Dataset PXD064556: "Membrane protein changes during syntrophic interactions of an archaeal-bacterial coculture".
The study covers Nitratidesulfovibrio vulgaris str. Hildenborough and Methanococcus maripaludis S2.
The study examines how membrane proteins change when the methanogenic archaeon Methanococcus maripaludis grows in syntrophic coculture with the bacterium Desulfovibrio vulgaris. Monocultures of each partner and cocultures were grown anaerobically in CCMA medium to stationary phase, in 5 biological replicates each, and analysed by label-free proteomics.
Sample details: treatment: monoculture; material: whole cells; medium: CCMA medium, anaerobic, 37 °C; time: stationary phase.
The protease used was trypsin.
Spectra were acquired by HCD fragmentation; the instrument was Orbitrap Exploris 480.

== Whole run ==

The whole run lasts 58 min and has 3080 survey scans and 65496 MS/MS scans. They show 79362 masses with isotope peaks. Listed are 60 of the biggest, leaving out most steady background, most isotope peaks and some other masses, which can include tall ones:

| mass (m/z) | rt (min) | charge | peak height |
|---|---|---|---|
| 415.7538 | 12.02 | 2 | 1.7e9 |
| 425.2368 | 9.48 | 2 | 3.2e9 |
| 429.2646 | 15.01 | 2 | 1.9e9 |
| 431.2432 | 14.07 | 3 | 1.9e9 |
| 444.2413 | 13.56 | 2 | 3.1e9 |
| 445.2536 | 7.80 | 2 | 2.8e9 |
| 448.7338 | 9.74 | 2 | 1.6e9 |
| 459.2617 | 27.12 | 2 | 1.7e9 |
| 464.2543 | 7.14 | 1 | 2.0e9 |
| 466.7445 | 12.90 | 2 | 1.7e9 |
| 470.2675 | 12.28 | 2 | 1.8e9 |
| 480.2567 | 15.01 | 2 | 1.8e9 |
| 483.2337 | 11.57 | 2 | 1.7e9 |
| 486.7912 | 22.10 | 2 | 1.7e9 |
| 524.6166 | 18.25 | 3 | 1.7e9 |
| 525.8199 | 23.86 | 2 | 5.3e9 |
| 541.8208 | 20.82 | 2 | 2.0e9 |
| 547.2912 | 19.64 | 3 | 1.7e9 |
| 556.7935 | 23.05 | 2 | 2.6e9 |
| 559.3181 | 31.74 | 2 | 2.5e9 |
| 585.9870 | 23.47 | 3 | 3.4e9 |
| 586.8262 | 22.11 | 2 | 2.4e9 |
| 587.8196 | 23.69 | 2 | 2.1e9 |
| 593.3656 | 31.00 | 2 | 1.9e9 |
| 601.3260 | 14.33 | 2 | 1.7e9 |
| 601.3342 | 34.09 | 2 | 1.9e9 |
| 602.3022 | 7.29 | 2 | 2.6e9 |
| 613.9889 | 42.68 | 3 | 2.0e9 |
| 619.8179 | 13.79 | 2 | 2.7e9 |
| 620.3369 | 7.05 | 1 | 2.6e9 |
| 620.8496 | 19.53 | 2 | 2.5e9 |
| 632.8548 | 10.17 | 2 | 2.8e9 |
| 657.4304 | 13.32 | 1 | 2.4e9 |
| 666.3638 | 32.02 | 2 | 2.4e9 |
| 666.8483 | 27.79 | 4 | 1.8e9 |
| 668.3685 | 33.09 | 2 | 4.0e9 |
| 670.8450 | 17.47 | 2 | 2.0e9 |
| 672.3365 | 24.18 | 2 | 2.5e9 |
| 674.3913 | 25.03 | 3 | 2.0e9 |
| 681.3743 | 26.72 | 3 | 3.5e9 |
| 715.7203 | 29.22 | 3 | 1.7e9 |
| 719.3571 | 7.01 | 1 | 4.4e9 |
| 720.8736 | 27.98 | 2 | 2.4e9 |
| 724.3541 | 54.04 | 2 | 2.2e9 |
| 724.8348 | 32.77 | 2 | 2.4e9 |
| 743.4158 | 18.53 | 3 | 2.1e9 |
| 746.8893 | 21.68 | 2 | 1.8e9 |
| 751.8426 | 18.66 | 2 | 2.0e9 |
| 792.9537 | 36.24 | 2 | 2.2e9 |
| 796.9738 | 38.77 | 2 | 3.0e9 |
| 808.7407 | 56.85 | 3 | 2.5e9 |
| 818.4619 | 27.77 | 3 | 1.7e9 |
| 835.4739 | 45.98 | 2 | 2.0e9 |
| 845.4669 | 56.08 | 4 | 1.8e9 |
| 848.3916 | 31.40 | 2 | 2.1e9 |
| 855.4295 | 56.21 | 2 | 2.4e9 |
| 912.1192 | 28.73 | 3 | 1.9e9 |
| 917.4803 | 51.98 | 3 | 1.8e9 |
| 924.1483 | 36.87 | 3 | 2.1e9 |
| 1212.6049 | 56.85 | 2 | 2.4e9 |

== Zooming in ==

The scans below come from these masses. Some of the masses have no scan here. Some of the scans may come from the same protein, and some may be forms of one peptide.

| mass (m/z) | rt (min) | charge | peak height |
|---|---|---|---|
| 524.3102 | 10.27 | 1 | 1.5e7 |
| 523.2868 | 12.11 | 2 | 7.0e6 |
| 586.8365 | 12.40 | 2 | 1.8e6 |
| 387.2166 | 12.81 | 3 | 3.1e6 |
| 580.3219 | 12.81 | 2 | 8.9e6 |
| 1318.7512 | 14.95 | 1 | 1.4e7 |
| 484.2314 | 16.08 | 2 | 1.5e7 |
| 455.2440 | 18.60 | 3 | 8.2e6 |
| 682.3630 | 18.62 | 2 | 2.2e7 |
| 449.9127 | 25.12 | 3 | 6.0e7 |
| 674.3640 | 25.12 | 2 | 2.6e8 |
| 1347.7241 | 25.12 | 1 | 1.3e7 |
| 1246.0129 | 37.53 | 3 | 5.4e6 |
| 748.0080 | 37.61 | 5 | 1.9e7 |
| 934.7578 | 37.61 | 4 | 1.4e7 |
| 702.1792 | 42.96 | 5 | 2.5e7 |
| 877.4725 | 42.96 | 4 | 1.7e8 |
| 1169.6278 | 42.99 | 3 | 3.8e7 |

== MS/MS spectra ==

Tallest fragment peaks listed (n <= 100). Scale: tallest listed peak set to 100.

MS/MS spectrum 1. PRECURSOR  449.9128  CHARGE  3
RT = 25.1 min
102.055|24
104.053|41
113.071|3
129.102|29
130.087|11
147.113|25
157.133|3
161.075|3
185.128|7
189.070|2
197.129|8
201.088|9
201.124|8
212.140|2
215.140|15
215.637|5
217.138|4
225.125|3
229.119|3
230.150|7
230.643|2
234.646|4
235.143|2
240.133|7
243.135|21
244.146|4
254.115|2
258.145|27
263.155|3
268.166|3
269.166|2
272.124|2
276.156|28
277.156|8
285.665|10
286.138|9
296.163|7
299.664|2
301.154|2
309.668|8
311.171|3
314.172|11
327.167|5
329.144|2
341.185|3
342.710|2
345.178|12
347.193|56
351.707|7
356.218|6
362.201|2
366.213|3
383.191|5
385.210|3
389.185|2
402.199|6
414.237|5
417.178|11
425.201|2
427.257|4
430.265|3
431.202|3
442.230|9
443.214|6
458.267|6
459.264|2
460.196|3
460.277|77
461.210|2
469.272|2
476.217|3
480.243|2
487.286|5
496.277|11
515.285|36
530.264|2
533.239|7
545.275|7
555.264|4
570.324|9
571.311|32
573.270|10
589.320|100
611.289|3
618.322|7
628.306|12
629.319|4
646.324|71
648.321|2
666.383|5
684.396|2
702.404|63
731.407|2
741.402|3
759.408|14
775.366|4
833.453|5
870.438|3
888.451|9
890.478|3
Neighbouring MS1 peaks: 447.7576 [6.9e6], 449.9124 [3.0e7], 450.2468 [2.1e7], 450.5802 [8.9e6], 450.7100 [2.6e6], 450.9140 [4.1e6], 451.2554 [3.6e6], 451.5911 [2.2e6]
Match: TKDIGMLELAEK (firm, 99%)
Protein: Tetrahydromethanopterin S-methyltransferase subunit H (mtrH, Q6LWY7)
Marked peaks:
102.06,immonium E
104.05,immonium M
129.10,y1-H2O
130.09,y1-NH3
147.11,y1
157.13,internal LA-CO
161.08,internal GM-CO
185.13,internal LA
189.07,internal GM
201.09,internal AE
201.12,internal DI-CO
212.14,b2-H2O
215.14,internal LE-CO
225.13,internal LE-H2O
229.12,internal DI
230.15,b2
230.64,y4++
243.14,internal LE
258.15,b5++
276.16,y2
286.14,internal DIG
296.16,internal ELA-H2O
314.17,internal ELA
327.17,b3-H2O
345.18,b3
347.19,y3
351.71,y6++
356.22,internal LEL
414.24,internal KDIG
417.18,internal DIGM
427.26,internal LELA
443.21,internal ELAE
460.28,y4
487.29,a5
515.29,b5
571.31,y5-H2O
589.32,y5
646.32,b6
684.40,y6-H2O
702.40,y6
741.40,b7-H2O
759.41,b7
870.44,b8-H2O
888.45,b8

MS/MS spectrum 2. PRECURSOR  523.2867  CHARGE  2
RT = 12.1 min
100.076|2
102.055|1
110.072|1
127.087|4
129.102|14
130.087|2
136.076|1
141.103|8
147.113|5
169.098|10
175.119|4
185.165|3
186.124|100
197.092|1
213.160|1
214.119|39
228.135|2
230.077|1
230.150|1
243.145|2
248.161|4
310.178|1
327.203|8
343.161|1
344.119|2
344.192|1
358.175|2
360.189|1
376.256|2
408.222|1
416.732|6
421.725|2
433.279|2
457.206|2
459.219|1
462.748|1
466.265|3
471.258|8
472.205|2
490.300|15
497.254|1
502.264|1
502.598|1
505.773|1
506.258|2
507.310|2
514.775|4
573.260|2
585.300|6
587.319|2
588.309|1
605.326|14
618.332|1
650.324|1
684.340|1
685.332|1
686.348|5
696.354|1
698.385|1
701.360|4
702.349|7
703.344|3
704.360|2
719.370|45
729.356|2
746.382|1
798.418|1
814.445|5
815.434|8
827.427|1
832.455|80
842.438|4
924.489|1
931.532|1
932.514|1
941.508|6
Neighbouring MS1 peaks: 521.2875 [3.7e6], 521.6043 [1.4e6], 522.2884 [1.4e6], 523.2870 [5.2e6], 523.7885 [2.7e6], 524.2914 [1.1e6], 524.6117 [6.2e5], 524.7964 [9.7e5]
Match: NVLNDGGKTK (firm, 99%)
Protein: Tetrahydromethanopterin S-methyltransferase subunit H (mtrH, Q6LWY7)
Marked peaks:
129.10,y1-H2O
130.09,y1-NH3
147.11,y1
185.17,internal VL-CO
186.12,a2
197.09,b2-NH3
213.16,internal VL
214.12,b2
228.14,internal LN
230.08,internal ND
230.15,y2-H2O
243.15,internal GGK
248.16,y2
310.18,b3-NH3
327.20,b3
343.16,internal LND
344.12,internal NDGG
344.19,internal GGKT
358.18,internal DGGK
360.19,y7++
376.26,y3
408.22,y8-NH3++
416.73,y8++
433.28,y4
466.27,y9++
490.30,y5
514.78,p-NH3++
587.32,y6-H2O
605.33,y6
701.36,y7-H2O
702.35,y7-NH3
719.37,y7
798.42,b8
814.45,y8-H2O
815.43,y8-NH3
832.46,y8
931.53,y9

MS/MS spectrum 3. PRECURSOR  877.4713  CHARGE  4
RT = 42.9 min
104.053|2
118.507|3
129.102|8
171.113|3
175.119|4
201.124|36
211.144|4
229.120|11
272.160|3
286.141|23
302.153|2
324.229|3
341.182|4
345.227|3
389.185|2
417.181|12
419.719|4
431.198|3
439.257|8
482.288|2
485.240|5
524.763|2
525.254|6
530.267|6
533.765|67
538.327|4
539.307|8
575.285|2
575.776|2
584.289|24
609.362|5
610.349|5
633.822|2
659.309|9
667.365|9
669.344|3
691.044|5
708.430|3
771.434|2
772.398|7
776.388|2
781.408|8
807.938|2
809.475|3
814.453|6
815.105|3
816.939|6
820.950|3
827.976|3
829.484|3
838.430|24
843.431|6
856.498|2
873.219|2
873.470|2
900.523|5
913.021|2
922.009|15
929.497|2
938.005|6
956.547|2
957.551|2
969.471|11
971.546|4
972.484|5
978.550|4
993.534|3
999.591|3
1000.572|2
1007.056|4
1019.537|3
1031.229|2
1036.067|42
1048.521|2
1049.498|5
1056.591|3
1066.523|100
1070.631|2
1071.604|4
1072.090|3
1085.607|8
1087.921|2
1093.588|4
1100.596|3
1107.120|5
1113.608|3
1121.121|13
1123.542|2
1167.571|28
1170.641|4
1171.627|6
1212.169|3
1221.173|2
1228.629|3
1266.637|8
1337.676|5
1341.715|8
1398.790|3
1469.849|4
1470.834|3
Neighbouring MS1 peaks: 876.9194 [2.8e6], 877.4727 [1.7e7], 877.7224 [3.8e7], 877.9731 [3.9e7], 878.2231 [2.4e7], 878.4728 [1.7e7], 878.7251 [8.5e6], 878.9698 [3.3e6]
Match: DIGMLELAEKAGIKYPLIDVAVTPMGNGAGHAVR (firm, 99%)
Protein: Tetrahydromethanopterin S-methyltransferase subunit H (mtrH, Q6LWY7)
Marked peaks:
104.05,immonium M
171.11,internal IG
175.12,y1
201.12,a2
211.14,internal PL
229.12,b2
272.16,internal AVT
286.14,b3
302.15,internal IGM
324.23,internal PLI
345.23,y3
389.19,a4
417.18,b4
419.72,y9++
431.20,internal GMLE
439.26,internal PLID
482.29,y4
485.24,y10++
525.25,y11-NH3++
530.27,b5
533.77,y11++
538.33,internal PLIDV
539.31,y5
575.29,y12-H2O++
575.78,y12-NH3++
584.29,y12++
609.36,internal PLIDVA
610.35,y6
633.82,y13++
659.31,b6
667.37,y7
669.34,y14++
691.04,b19+++
772.40,b7
776.39,y16++
781.41,y8
807.94,b15-H2O++
814.45,b23+++
816.94,b15++
838.43,y9
843.43,b8
873.22,p-NH3++++
873.47,p-NH3++++ 13C
922.01,b17++
929.50,y19-NH3++
938.01,y19++
969.47,y10
972.48,b9
978.55,b18++
1019.54,y20++
1036.07,b19++
1049.50,y11-NH3
1066.52,y11
1085.61,b20++
1093.59,y32+++
1121.12,b21++
1167.57,y12
1170.64,b22++
1212.17,b23-H2O++
1221.17,b23++
1228.63,b12
1266.64,y13
1337.68,y14
1341.72,b13

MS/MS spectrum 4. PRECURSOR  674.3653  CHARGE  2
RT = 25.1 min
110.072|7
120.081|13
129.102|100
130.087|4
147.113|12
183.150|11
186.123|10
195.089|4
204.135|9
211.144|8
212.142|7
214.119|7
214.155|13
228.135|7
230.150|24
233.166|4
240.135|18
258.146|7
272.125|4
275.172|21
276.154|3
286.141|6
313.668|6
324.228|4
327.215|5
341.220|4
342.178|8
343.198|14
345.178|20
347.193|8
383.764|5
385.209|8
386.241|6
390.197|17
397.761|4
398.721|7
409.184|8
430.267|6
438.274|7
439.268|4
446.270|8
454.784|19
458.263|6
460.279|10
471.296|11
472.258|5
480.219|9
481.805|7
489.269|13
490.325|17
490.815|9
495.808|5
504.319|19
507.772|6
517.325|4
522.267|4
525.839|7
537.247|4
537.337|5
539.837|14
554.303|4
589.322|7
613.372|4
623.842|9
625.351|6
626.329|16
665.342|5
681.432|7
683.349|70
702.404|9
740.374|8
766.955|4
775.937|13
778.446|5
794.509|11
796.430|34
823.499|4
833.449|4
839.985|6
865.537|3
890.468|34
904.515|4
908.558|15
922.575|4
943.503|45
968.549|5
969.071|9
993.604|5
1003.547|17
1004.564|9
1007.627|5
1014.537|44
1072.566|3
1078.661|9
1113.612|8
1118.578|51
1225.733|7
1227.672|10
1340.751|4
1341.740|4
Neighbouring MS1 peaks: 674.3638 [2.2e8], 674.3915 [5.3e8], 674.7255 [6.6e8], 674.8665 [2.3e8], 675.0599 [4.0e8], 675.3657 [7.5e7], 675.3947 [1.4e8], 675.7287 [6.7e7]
Same neutral mass as scan 1, at another charge and at about the same time. Shared peaks include scan 1's b2, b3, y1, y2, y3, y4, y5 and y6.
Match: TKDIGMLELAEK (firm, 99%)
Protein: Tetrahydromethanopterin S-methyltransferase subunit H (mtrH, Q6LWY7)
Marked peaks:
129.10,y1-H2O
130.09,y1-NH3
147.11,y1
212.14,b2-H2O
230.15,b2
258.15,y2-H2O
276.15,y2
286.14,internal DIG
343.20,y6-NH3++
345.18,b3
347.19,y3
430.27,a4
458.26,b4
460.28,y4
589.32,y5
623.84,y11++
702.40,y6
833.45,y7
890.47,y8
1003.55,y9
1072.57,b10
1118.58,y10

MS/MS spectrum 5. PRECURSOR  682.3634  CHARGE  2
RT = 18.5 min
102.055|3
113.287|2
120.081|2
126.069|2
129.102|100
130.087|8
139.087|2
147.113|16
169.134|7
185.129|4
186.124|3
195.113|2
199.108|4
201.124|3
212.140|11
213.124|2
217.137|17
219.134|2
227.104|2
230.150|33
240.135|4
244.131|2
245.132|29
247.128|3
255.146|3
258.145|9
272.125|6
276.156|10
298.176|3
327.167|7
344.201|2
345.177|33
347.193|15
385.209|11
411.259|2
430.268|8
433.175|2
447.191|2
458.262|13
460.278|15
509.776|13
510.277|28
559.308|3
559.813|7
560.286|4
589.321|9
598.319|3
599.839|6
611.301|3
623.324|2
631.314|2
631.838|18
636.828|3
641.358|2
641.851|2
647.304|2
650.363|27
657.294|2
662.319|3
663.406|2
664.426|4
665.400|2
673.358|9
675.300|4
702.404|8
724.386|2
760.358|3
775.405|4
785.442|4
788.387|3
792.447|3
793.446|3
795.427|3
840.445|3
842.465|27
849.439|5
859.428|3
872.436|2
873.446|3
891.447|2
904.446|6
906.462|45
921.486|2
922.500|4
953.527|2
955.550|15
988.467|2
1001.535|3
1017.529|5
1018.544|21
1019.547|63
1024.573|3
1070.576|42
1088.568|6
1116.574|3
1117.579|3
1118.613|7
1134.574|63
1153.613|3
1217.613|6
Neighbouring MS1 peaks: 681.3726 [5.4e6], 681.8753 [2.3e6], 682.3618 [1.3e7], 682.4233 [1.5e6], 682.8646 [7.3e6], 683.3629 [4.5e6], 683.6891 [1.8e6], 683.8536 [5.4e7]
Relative to scan 1, this peptide measures about 16.00 Da heavier. The peaks in common include that scan's b2, b3, y1, y2, y3, y4, y5 and y6. Shifted by that mass: scan 1's b6 to 662.32, b7 to 775.41, b8 to 904.45.
Match: TKDIGM[Oxidation]LELAEK (firm, 99%)
Protein: Tetrahydromethanopterin S-methyltransferase subunit H (mtrH, Q6LWY7)
Marked peaks:
102.06,immonium E
129.10,y1-H2O
130.09,y1-NH3
147.11,y1
185.13,internal LA
212.14,b2-H2O
213.12,b2-NH3
230.15,b2
244.13,internal KD
258.15,y2-H2O
276.16,y2
327.17,b3-H2O
345.18,b3
347.19,y3
430.27,a4
433.18,internal DIGM[Oxidation]
447.19,internal GM[Oxidation]LE
458.26,b4
460.28,y4
510.28,y9++
589.32,y5
598.32,b6-CH4SO
599.84,y11-CH4SO++
623.32,y11-NH3++
631.84,y11++
650.36,p-CH4SO++
662.32,b6
673.36,p-H2O++
702.40,y6
775.41,b7
785.44,y7-CH4SO
840.45,b8-CH4SO
842.47,y8-CH4SO
849.44,y7
904.45,b8
906.46,y8
953.53,b9-CH4SO
955.55,y9-CH4SO
1001.54,y9-H2O
1017.53,b9
1019.55,y9
1024.57,b10-CH4SO
1070.58,y10-CH4SO
1088.57,b10
1134.57,y10
1153.61,b11-CH4SO
1217.61,b11
Further peaks fit a co-eluting peptide: LMVPEESTLSKK, 2+, precursor 681.37. Ions: b2 245.13, b3 344.20, y6 663.41, y7 792.45, y8 921.49, y9 1018.54

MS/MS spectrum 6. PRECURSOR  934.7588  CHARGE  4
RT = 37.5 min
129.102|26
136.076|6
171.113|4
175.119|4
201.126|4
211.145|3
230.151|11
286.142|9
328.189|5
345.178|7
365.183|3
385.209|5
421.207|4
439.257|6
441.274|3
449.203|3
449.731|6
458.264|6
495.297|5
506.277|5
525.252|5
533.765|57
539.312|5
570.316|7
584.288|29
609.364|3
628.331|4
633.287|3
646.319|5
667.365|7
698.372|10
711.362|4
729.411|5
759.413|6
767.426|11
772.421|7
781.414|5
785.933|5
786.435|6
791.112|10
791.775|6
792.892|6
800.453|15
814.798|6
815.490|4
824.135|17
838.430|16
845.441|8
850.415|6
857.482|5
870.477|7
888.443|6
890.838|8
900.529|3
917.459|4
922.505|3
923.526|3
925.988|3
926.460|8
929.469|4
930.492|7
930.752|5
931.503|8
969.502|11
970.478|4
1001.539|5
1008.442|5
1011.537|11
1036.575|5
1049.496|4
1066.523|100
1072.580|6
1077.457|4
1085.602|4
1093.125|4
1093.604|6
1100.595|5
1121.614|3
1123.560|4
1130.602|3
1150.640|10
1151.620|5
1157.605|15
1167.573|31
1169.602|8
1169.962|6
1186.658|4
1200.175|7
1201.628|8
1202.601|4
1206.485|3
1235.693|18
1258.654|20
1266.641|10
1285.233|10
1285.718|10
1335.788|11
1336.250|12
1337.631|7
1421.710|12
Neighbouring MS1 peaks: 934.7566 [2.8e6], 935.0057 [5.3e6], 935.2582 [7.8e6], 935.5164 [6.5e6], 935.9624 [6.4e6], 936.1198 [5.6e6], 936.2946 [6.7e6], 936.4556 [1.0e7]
Compared with scan 3, the neutral mass is about 229.15 Da heavier. Shared peaks include that scan's y8, y9, y11, y11++, y12, y12++, y13 and y32+++. Moved by the same mass: that scan's b2 to 458.26 (b4 here), b4 to 646.32 (b6 here), b5 to 759.41 (b7 here), b6 to 888.44 (b8 here), b7 to 1001.54 (b9 here).
Match: TKDIGMLELAEKAGIKYPLIDVAVTPMGNGAGHAVR (firm, 99%)
Protein: Tetrahydromethanopterin S-methyltransferase subunit H (mtrH, Q6LWY7)
Marked peaks:
136.08,immonium Y
175.12,y1
201.13,internal VT
211.15,internal PL
230.15,b2
328.19,internal IDV
345.18,b3
385.21,internal DVAV
439.26,internal PLID
441.27,internal LIDV
458.26,b4
525.25,y11-NH3++
533.77,y11++
539.31,y5
584.29,y12++
609.36,internal PLIDVA
646.32,b6
667.37,y7
759.41,b7
767.43,b21+++
781.41,y8
785.93,b15++
786.44,b15++ 13C
800.45,b22+++
824.14,b23+++
838.43,y9
888.44,b8
890.84,b25+++
922.51,b17-H2O++
930.49,p-NH3++++
931.50,b17++
1001.54,b9
1036.58,b19++
1049.50,y11-NH3
1066.52,y11
1072.58,b10
1093.13,b20++
1093.60,y32+++
1150.64,b21++
1167.57,y12
1200.18,b22++
1201.63,b11
1235.69,b23++
1266.64,y13
1285.23,b24++
Further peaks fit a co-eluting peptide: GLDYYTGMVFEVYGKK, 2+, precursor 935.46. Ions: b2 171.11, b3 286.14, b4 449.20, y4 495.30, y7 870.48, y10 1157.61, y11 1258.65

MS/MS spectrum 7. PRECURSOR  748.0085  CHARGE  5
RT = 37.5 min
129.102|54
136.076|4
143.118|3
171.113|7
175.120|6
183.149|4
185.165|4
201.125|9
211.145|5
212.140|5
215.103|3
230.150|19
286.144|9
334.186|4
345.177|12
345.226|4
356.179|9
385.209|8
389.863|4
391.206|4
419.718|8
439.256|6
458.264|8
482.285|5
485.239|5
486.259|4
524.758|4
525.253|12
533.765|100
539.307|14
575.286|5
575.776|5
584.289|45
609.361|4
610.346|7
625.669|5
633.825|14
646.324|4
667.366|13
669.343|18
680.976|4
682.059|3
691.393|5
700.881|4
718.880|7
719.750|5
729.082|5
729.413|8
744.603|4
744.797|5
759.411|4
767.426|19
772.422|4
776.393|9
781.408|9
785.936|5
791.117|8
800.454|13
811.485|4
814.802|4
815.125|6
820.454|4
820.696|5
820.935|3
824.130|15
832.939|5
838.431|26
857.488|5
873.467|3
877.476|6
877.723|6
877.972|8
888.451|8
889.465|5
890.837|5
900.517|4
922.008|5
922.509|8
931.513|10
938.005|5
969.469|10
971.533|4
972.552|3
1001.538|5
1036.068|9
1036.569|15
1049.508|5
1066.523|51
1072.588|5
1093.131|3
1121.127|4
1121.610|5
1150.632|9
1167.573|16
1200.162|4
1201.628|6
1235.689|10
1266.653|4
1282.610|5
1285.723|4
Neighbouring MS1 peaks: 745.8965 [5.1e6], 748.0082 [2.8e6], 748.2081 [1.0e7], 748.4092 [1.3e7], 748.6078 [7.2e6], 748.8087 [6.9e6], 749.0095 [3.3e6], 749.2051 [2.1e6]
The same neutral mass as scan 6, at another charge and at about the same time. Recurring here: scan 6's y7, y8, y9, y11, y11++, y12, y12++ and y13.
Match: TKDIGMLELAEKAGIKYPLIDVAVTPMGNGAGHAVR (firm, 98%)
Protein: Tetrahydromethanopterin S-methyltransferase subunit H (mtrH, Q6LWY7)
Marked peaks:
136.08,immonium Y
143.12,internal IG-CO
171.11,internal IG
175.12,y1
183.15,internal PL-CO
201.13,internal VT
211.15,internal PL
212.14,b2-H2O
215.10,internal DV
230.15,b2
334.19,y7++
345.18,b3
345.23,y3
356.18,y11+++
385.21,internal DVAV
389.86,y12+++
391.21,y8++
419.72,y9++
439.26,internal PLID
458.26,b4
482.29,y4
485.24,y10++
525.25,y11-NH3++
533.77,y11++
539.31,y5
575.29,y12-H2O++
575.78,y12-NH3++
584.29,y12++
609.36,internal PLIDVA
610.35,y6
625.67,y19+++
633.83,y13++
646.32,b6
667.37,y7
669.34,y14++
691.39,b19+++
700.88,b13++
718.88,y15++
729.08,b20+++
729.41,b20+++ 13C
744.60,p-NH3^5
744.80,p-NH3^5 13C
759.41,b7
767.43,b21+++
776.39,y16++
781.41,y8
785.94,b15++
800.45,b22+++
824.13,b23+++
832.94,y17++
838.43,y9
888.45,b8
889.47,y18++
890.84,b25+++
922.51,b17-H2O++
931.51,b17++
938.01,y19++
969.47,y10
971.53,b18-NH3++
1001.54,b9
1036.57,b19++
1049.51,y11-NH3
1066.52,y11
1072.59,b10
1093.13,b20++
1150.63,b21++
1167.57,y12
1200.16,b22++
1201.63,b11
1235.69,b23++
1266.65,y13

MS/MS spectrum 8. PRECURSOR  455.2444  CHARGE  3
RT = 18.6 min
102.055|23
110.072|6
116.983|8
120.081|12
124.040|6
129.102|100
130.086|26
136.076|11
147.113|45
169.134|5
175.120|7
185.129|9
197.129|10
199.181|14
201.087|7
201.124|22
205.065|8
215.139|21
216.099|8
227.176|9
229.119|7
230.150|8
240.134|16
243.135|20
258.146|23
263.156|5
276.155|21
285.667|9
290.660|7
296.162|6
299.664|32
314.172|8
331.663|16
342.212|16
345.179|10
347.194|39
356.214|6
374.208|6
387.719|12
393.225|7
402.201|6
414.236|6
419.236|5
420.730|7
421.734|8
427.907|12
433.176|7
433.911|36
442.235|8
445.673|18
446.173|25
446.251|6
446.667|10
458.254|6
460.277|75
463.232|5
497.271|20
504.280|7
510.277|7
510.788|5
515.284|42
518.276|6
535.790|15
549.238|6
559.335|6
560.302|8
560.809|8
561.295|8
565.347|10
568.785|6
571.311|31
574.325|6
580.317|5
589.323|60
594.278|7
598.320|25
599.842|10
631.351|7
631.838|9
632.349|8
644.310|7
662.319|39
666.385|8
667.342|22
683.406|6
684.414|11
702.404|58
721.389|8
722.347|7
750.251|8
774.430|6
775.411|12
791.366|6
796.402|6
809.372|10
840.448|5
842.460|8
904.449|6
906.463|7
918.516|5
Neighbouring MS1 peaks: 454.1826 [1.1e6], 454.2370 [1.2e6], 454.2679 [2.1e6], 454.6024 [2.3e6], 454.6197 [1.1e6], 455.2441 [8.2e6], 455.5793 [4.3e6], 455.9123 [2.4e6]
The same neutral mass as scan 5, at another charge and at about the same time. Recurring here: that scan's y2, y3, y4, y5, y6, y8, y9++ and y11++.
Match: TKDIGM[Oxidation]LELAEK (firm, 99%)
Protein: Tetrahydromethanopterin S-methyltransferase subunit H (mtrH, Q6LWY7)
Marked peaks:
102.06,immonium E
129.10,y1-H2O
130.09,y1-NH3
147.11,y1
185.13,internal LA
201.09,internal AE
201.12,internal DI-CO
205.07,internal GM[Oxidation]
215.14,internal LE-CO
229.12,internal DI
230.15,b2
243.14,internal LE
258.15,b5++
276.16,y2
296.16,internal ELA-H2O
314.17,internal ELA
331.66,b6++
345.18,b3
347.19,y3
414.24,internal KDIG
433.18,internal DIGM[Oxidation]
433.91,p-CH4SO+++
460.28,y4
497.27,b5-H2O
510.28,y9++
515.28,b5
571.31,y5-H2O
589.32,y5
598.32,b6-CH4SO
599.84,y11-CH4SO++
631.84,y11++
644.31,b6-H2O
662.32,b6
702.40,y6
775.41,b7
840.45,b8-CH4SO
842.46,y8-CH4SO
904.45,b8
906.46,y8

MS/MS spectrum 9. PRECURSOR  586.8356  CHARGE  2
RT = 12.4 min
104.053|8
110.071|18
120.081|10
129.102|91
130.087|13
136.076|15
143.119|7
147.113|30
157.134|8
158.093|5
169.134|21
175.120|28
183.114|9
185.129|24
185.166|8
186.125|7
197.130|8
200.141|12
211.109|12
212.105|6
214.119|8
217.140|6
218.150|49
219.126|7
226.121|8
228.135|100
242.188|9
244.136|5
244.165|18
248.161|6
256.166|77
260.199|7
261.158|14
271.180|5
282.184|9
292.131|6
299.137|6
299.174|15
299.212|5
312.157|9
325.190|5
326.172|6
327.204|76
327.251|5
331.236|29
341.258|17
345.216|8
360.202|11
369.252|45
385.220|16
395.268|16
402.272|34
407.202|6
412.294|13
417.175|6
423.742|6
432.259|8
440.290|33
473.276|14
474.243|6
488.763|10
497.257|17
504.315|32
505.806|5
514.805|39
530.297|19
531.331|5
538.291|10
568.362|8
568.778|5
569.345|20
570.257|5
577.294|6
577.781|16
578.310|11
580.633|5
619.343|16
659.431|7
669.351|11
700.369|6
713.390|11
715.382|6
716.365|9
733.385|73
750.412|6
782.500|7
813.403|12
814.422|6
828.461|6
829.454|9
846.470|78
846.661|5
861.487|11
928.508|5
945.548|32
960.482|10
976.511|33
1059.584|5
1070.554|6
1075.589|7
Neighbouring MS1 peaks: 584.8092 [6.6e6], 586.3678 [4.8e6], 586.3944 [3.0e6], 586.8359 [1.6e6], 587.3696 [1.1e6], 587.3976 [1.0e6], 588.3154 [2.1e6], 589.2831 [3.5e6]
Relative to scan 2, the neutral mass is about 127.10 Da heavier. The peaks in common include that scan's y1 and y2. Moved by the same mass, divided by the ion's charge: scan 2's y7 to 846.47 (y8 here), y7++ to 423.74 (y8++ here).
Match: LNVLNDGGK[Methyl]TK (good, 85%)
Protein: Tetrahydromethanopterin S-methyltransferase subunit H (mtrH, Q6LWY7)
Marked peaks:
129.10,y1-H2O
130.09,y1-NH3
147.11,y1
200.14,a2
211.11,b2-NH3
228.14,b2
248.16,y2
299.21,a3
327.20,b3
412.29,a4
423.74,y8++
440.29,b4
473.28,y9++
504.32,y5
530.30,y10++
619.34,y6
669.35,b6
715.38,y7-H2O
716.37,y7-NH3
733.39,y7
828.46,y8-H2O
829.45,y8-NH3
846.47,y8
928.51,y9-NH3
945.55,y9
1059.58,y10

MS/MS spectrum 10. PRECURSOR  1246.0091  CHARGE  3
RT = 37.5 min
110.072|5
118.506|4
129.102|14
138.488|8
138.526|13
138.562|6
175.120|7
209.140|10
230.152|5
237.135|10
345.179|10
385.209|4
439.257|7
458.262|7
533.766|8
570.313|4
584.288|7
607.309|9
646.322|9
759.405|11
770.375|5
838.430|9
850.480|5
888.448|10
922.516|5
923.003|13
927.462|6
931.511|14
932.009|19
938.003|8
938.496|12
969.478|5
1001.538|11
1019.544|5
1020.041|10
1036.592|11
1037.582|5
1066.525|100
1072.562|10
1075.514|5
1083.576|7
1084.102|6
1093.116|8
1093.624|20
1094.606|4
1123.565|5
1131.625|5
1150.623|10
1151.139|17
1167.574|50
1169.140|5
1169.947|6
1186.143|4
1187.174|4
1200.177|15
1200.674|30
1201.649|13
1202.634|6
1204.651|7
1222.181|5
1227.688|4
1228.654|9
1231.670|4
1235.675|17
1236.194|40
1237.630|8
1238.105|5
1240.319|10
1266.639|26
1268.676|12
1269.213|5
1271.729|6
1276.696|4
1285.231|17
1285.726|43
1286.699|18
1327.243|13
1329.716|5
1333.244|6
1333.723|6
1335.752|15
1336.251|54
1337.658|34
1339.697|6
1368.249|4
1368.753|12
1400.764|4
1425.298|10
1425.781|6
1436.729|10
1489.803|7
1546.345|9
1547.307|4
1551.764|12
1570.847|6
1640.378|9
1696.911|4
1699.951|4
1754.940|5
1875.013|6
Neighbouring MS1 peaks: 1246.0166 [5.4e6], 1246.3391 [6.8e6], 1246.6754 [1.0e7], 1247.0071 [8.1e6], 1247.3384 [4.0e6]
Same neutral mass as scan 6, at another charge and at about the same time. The peaks in common include that scan's b24++, y1, y9, y11, y11++, y12, y12++ and y13.
Match: TKDIGMLELAEKAGIKYPLIDVAVTPMGNGAGHAVR (good, 95%)
Protein: Tetrahydromethanopterin S-methyltransferase subunit H (mtrH, Q6LWY7)
Marked peaks:
110.07,immonium H
175.12,y1
230.15,b2
345.18,b3
385.21,internal DVAV
439.26,internal PLID
458.26,b4
533.77,y11++
584.29,y12++
646.32,b6
759.41,b7
838.43,y9
888.45,b8
922.52,b17-H2O++
923.00,b17-NH3++
931.51,b17++
932.01,b17++ 13C
938.00,y19++
969.48,y10
1001.54,b9
1019.54,y20++
1020.04,y20++ 13C
1036.59,b19++
1066.53,y11
1072.56,b10
1083.58,y21++
1084.10,b20-H2O++
1093.12,b20++
1093.62,b20++ 13C
1131.63,y22-NH3++
1150.62,b21++
1167.57,y12
1200.18,b22++
1200.67,b22++ 13C
1235.68,b23++
1240.32,p-NH3+++
1266.64,y13
1276.70,b24-NH3++
1285.23,b24++
1285.73,b24++ 13C
1327.24,b25-NH3++
1329.72,b12
1335.75,b25++
1337.66,y14
1368.25,y27++
1368.75,y27++ 13C
1400.76,b13
1436.73,y15
1551.76,y16
1570.85,b15
1875.01,y19

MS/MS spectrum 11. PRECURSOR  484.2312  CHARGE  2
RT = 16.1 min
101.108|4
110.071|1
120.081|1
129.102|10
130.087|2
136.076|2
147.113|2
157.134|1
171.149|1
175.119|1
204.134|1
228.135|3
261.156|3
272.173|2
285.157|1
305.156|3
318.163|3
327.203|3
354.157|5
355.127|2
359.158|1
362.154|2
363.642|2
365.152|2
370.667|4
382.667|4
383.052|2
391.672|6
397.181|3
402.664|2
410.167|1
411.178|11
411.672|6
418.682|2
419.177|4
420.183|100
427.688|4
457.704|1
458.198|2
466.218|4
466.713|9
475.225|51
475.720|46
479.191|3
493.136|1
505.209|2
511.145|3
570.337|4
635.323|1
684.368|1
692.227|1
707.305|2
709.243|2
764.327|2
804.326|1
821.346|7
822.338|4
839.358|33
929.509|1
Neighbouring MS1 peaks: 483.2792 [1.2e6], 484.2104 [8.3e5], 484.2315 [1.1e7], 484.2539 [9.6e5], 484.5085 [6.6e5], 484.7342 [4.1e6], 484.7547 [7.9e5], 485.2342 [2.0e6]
Relative to scan 9, the neutral mass is about 205.21 Da lighter. The peaks in common include scan 9's b2, b3 and y1. Moved by the same mass, divided by the ion's charge: scan 9's y9++ to 370.67 (y7++ here), y10++ to 427.69 (y8++ here).
Match: LNVLNDGGK, carrying a calcium ion in place of two protons (+37.947 Da) at an undetermined site (fair, 65%)
Protein: Tetrahydromethanopterin S-methyltransferase subunit H (mtrH, Q6LWY7), if the peptide is right
Marked peaks:
101.11,immonium K
129.10,y1-H2O
130.09,y1-NH3
147.11,y1
204.13,y2
228.14,b2
261.16,y3
327.20,b3
362.15,y7-NH3++
370.67,y7++
418.68,y8-H2O++
419.18,y8-NH3++
427.69,y8++
475.23,p-H2O++
475.72,p-NH3++
511.15,y5-NH3
707.31,b6
764.33,b7
804.33,b8-NH3
821.35,b8

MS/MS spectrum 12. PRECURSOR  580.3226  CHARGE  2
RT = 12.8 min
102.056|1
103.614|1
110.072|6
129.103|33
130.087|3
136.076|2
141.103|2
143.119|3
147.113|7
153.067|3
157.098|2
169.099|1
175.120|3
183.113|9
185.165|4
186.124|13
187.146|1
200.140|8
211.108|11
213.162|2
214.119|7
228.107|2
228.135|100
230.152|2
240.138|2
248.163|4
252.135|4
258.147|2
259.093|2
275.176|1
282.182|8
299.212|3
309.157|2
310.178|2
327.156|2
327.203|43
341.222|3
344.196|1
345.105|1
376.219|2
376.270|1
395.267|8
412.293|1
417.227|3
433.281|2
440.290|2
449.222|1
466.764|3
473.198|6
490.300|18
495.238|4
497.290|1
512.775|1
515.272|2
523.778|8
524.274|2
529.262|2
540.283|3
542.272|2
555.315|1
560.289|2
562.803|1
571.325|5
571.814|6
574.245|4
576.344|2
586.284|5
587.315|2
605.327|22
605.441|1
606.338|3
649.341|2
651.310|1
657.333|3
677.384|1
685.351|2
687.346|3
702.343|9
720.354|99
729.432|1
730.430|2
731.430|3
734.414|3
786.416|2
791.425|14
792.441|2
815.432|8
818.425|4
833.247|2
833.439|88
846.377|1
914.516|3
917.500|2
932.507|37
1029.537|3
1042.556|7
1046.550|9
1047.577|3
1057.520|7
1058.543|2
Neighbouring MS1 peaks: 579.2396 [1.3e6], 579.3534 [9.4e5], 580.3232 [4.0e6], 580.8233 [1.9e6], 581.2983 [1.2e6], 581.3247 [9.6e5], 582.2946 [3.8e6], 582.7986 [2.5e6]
Compared with scan 9, this peptide measures about 13.03 Da lighter. Shared peaks include that scan's b2, b3, b4, y1 and y2. Shifted by that mass, divided by the ion's charge: that scan's y7 to 720.35, y8 to 833.44, y8++ to 417.23, y9 to 932.51, y10 to 1046.55.
Match: LNVLN[Deamidated]DGGKTK (firm, 99%)
Protein: Tetrahydromethanopterin S-methyltransferase subunit H (mtrH, Q6LWY7)
Marked peaks:
129.10,y1-H2O
130.09,y1-NH3
147.11,y1
185.17,internal VL-CO
186.12,internal GK
200.14,a2
211.11,b2-NH3
213.16,internal VL
214.12,internal NV
228.14,b2
230.15,y2-H2O
248.16,y2
299.21,a3
310.18,b3-NH3
327.20,b3
344.20,internal GGKT
345.11,internal N[Deamidated]DGG
412.29,a4
417.23,y8++
433.28,y4
440.29,b4
490.30,y5
523.78,y10++
555.32,b5
587.32,y6-H2O
605.33,y6
702.34,y7-H2O
720.35,y7
815.43,y8-H2O
833.44,y8
932.51,y9
1046.55,y10

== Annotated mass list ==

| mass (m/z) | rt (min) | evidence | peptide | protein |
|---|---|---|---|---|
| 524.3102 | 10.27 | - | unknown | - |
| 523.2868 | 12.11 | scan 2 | NVLNDGGKTK | mtrH |
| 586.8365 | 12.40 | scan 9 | LNVLNDGGK[Methyl]TK | mtrH |
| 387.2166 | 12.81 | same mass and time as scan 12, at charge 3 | LNVLN[Deamidated]DGGKTK | mtrH |
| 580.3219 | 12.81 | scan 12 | LNVLN[Deamidated]DGGKTK | mtrH |
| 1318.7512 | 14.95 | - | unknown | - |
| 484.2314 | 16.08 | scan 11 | LNVLNDGGK + a calcium ion in place of two protons (+37.947 Da) (site open) (uncertain) | mtrH, if the peptide is right |
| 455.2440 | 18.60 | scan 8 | TKDIGM[Oxidation]LELAEK | mtrH |
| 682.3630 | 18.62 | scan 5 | TKDIGM[Oxidation]LELAEK | mtrH |
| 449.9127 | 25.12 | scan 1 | TKDIGMLELAEK | mtrH |
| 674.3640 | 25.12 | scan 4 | TKDIGMLELAEK | mtrH |
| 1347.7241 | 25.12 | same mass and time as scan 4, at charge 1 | TKDIGMLELAEK | mtrH |
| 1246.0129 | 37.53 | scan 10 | TKDIGMLELAEKAGIKYPLIDVAVTPMGNGAGHAVR | mtrH |
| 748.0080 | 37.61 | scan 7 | TKDIGMLELAEKAGIKYPLIDVAVTPMGNGAGHAVR | mtrH |
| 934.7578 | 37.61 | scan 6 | TKDIGMLELAEKAGIKYPLIDVAVTPMGNGAGHAVR | mtrH |
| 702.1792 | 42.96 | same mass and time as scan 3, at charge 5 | DIGMLELAEKAGIKYPLIDVAVTPMGNGAGHAVR | mtrH |
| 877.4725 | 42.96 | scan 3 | DIGMLELAEKAGIKYPLIDVAVTPMGNGAGHAVR | mtrH |
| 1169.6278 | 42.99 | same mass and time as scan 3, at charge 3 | DIGMLELAEKAGIKYPLIDVAVTPMGNGAGHAVR | mtrH |

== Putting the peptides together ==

- Scans 1, 2, 3, 4, 5, 6, 7, 8, 9, 10 and 12: 5 peptides of Tetrahydromethanopterin S-methyltransferase subunit H (mtrH, Q6LWY7). These scans cover residues 166-210 of its 319 residues. Scan 11 may belong here too.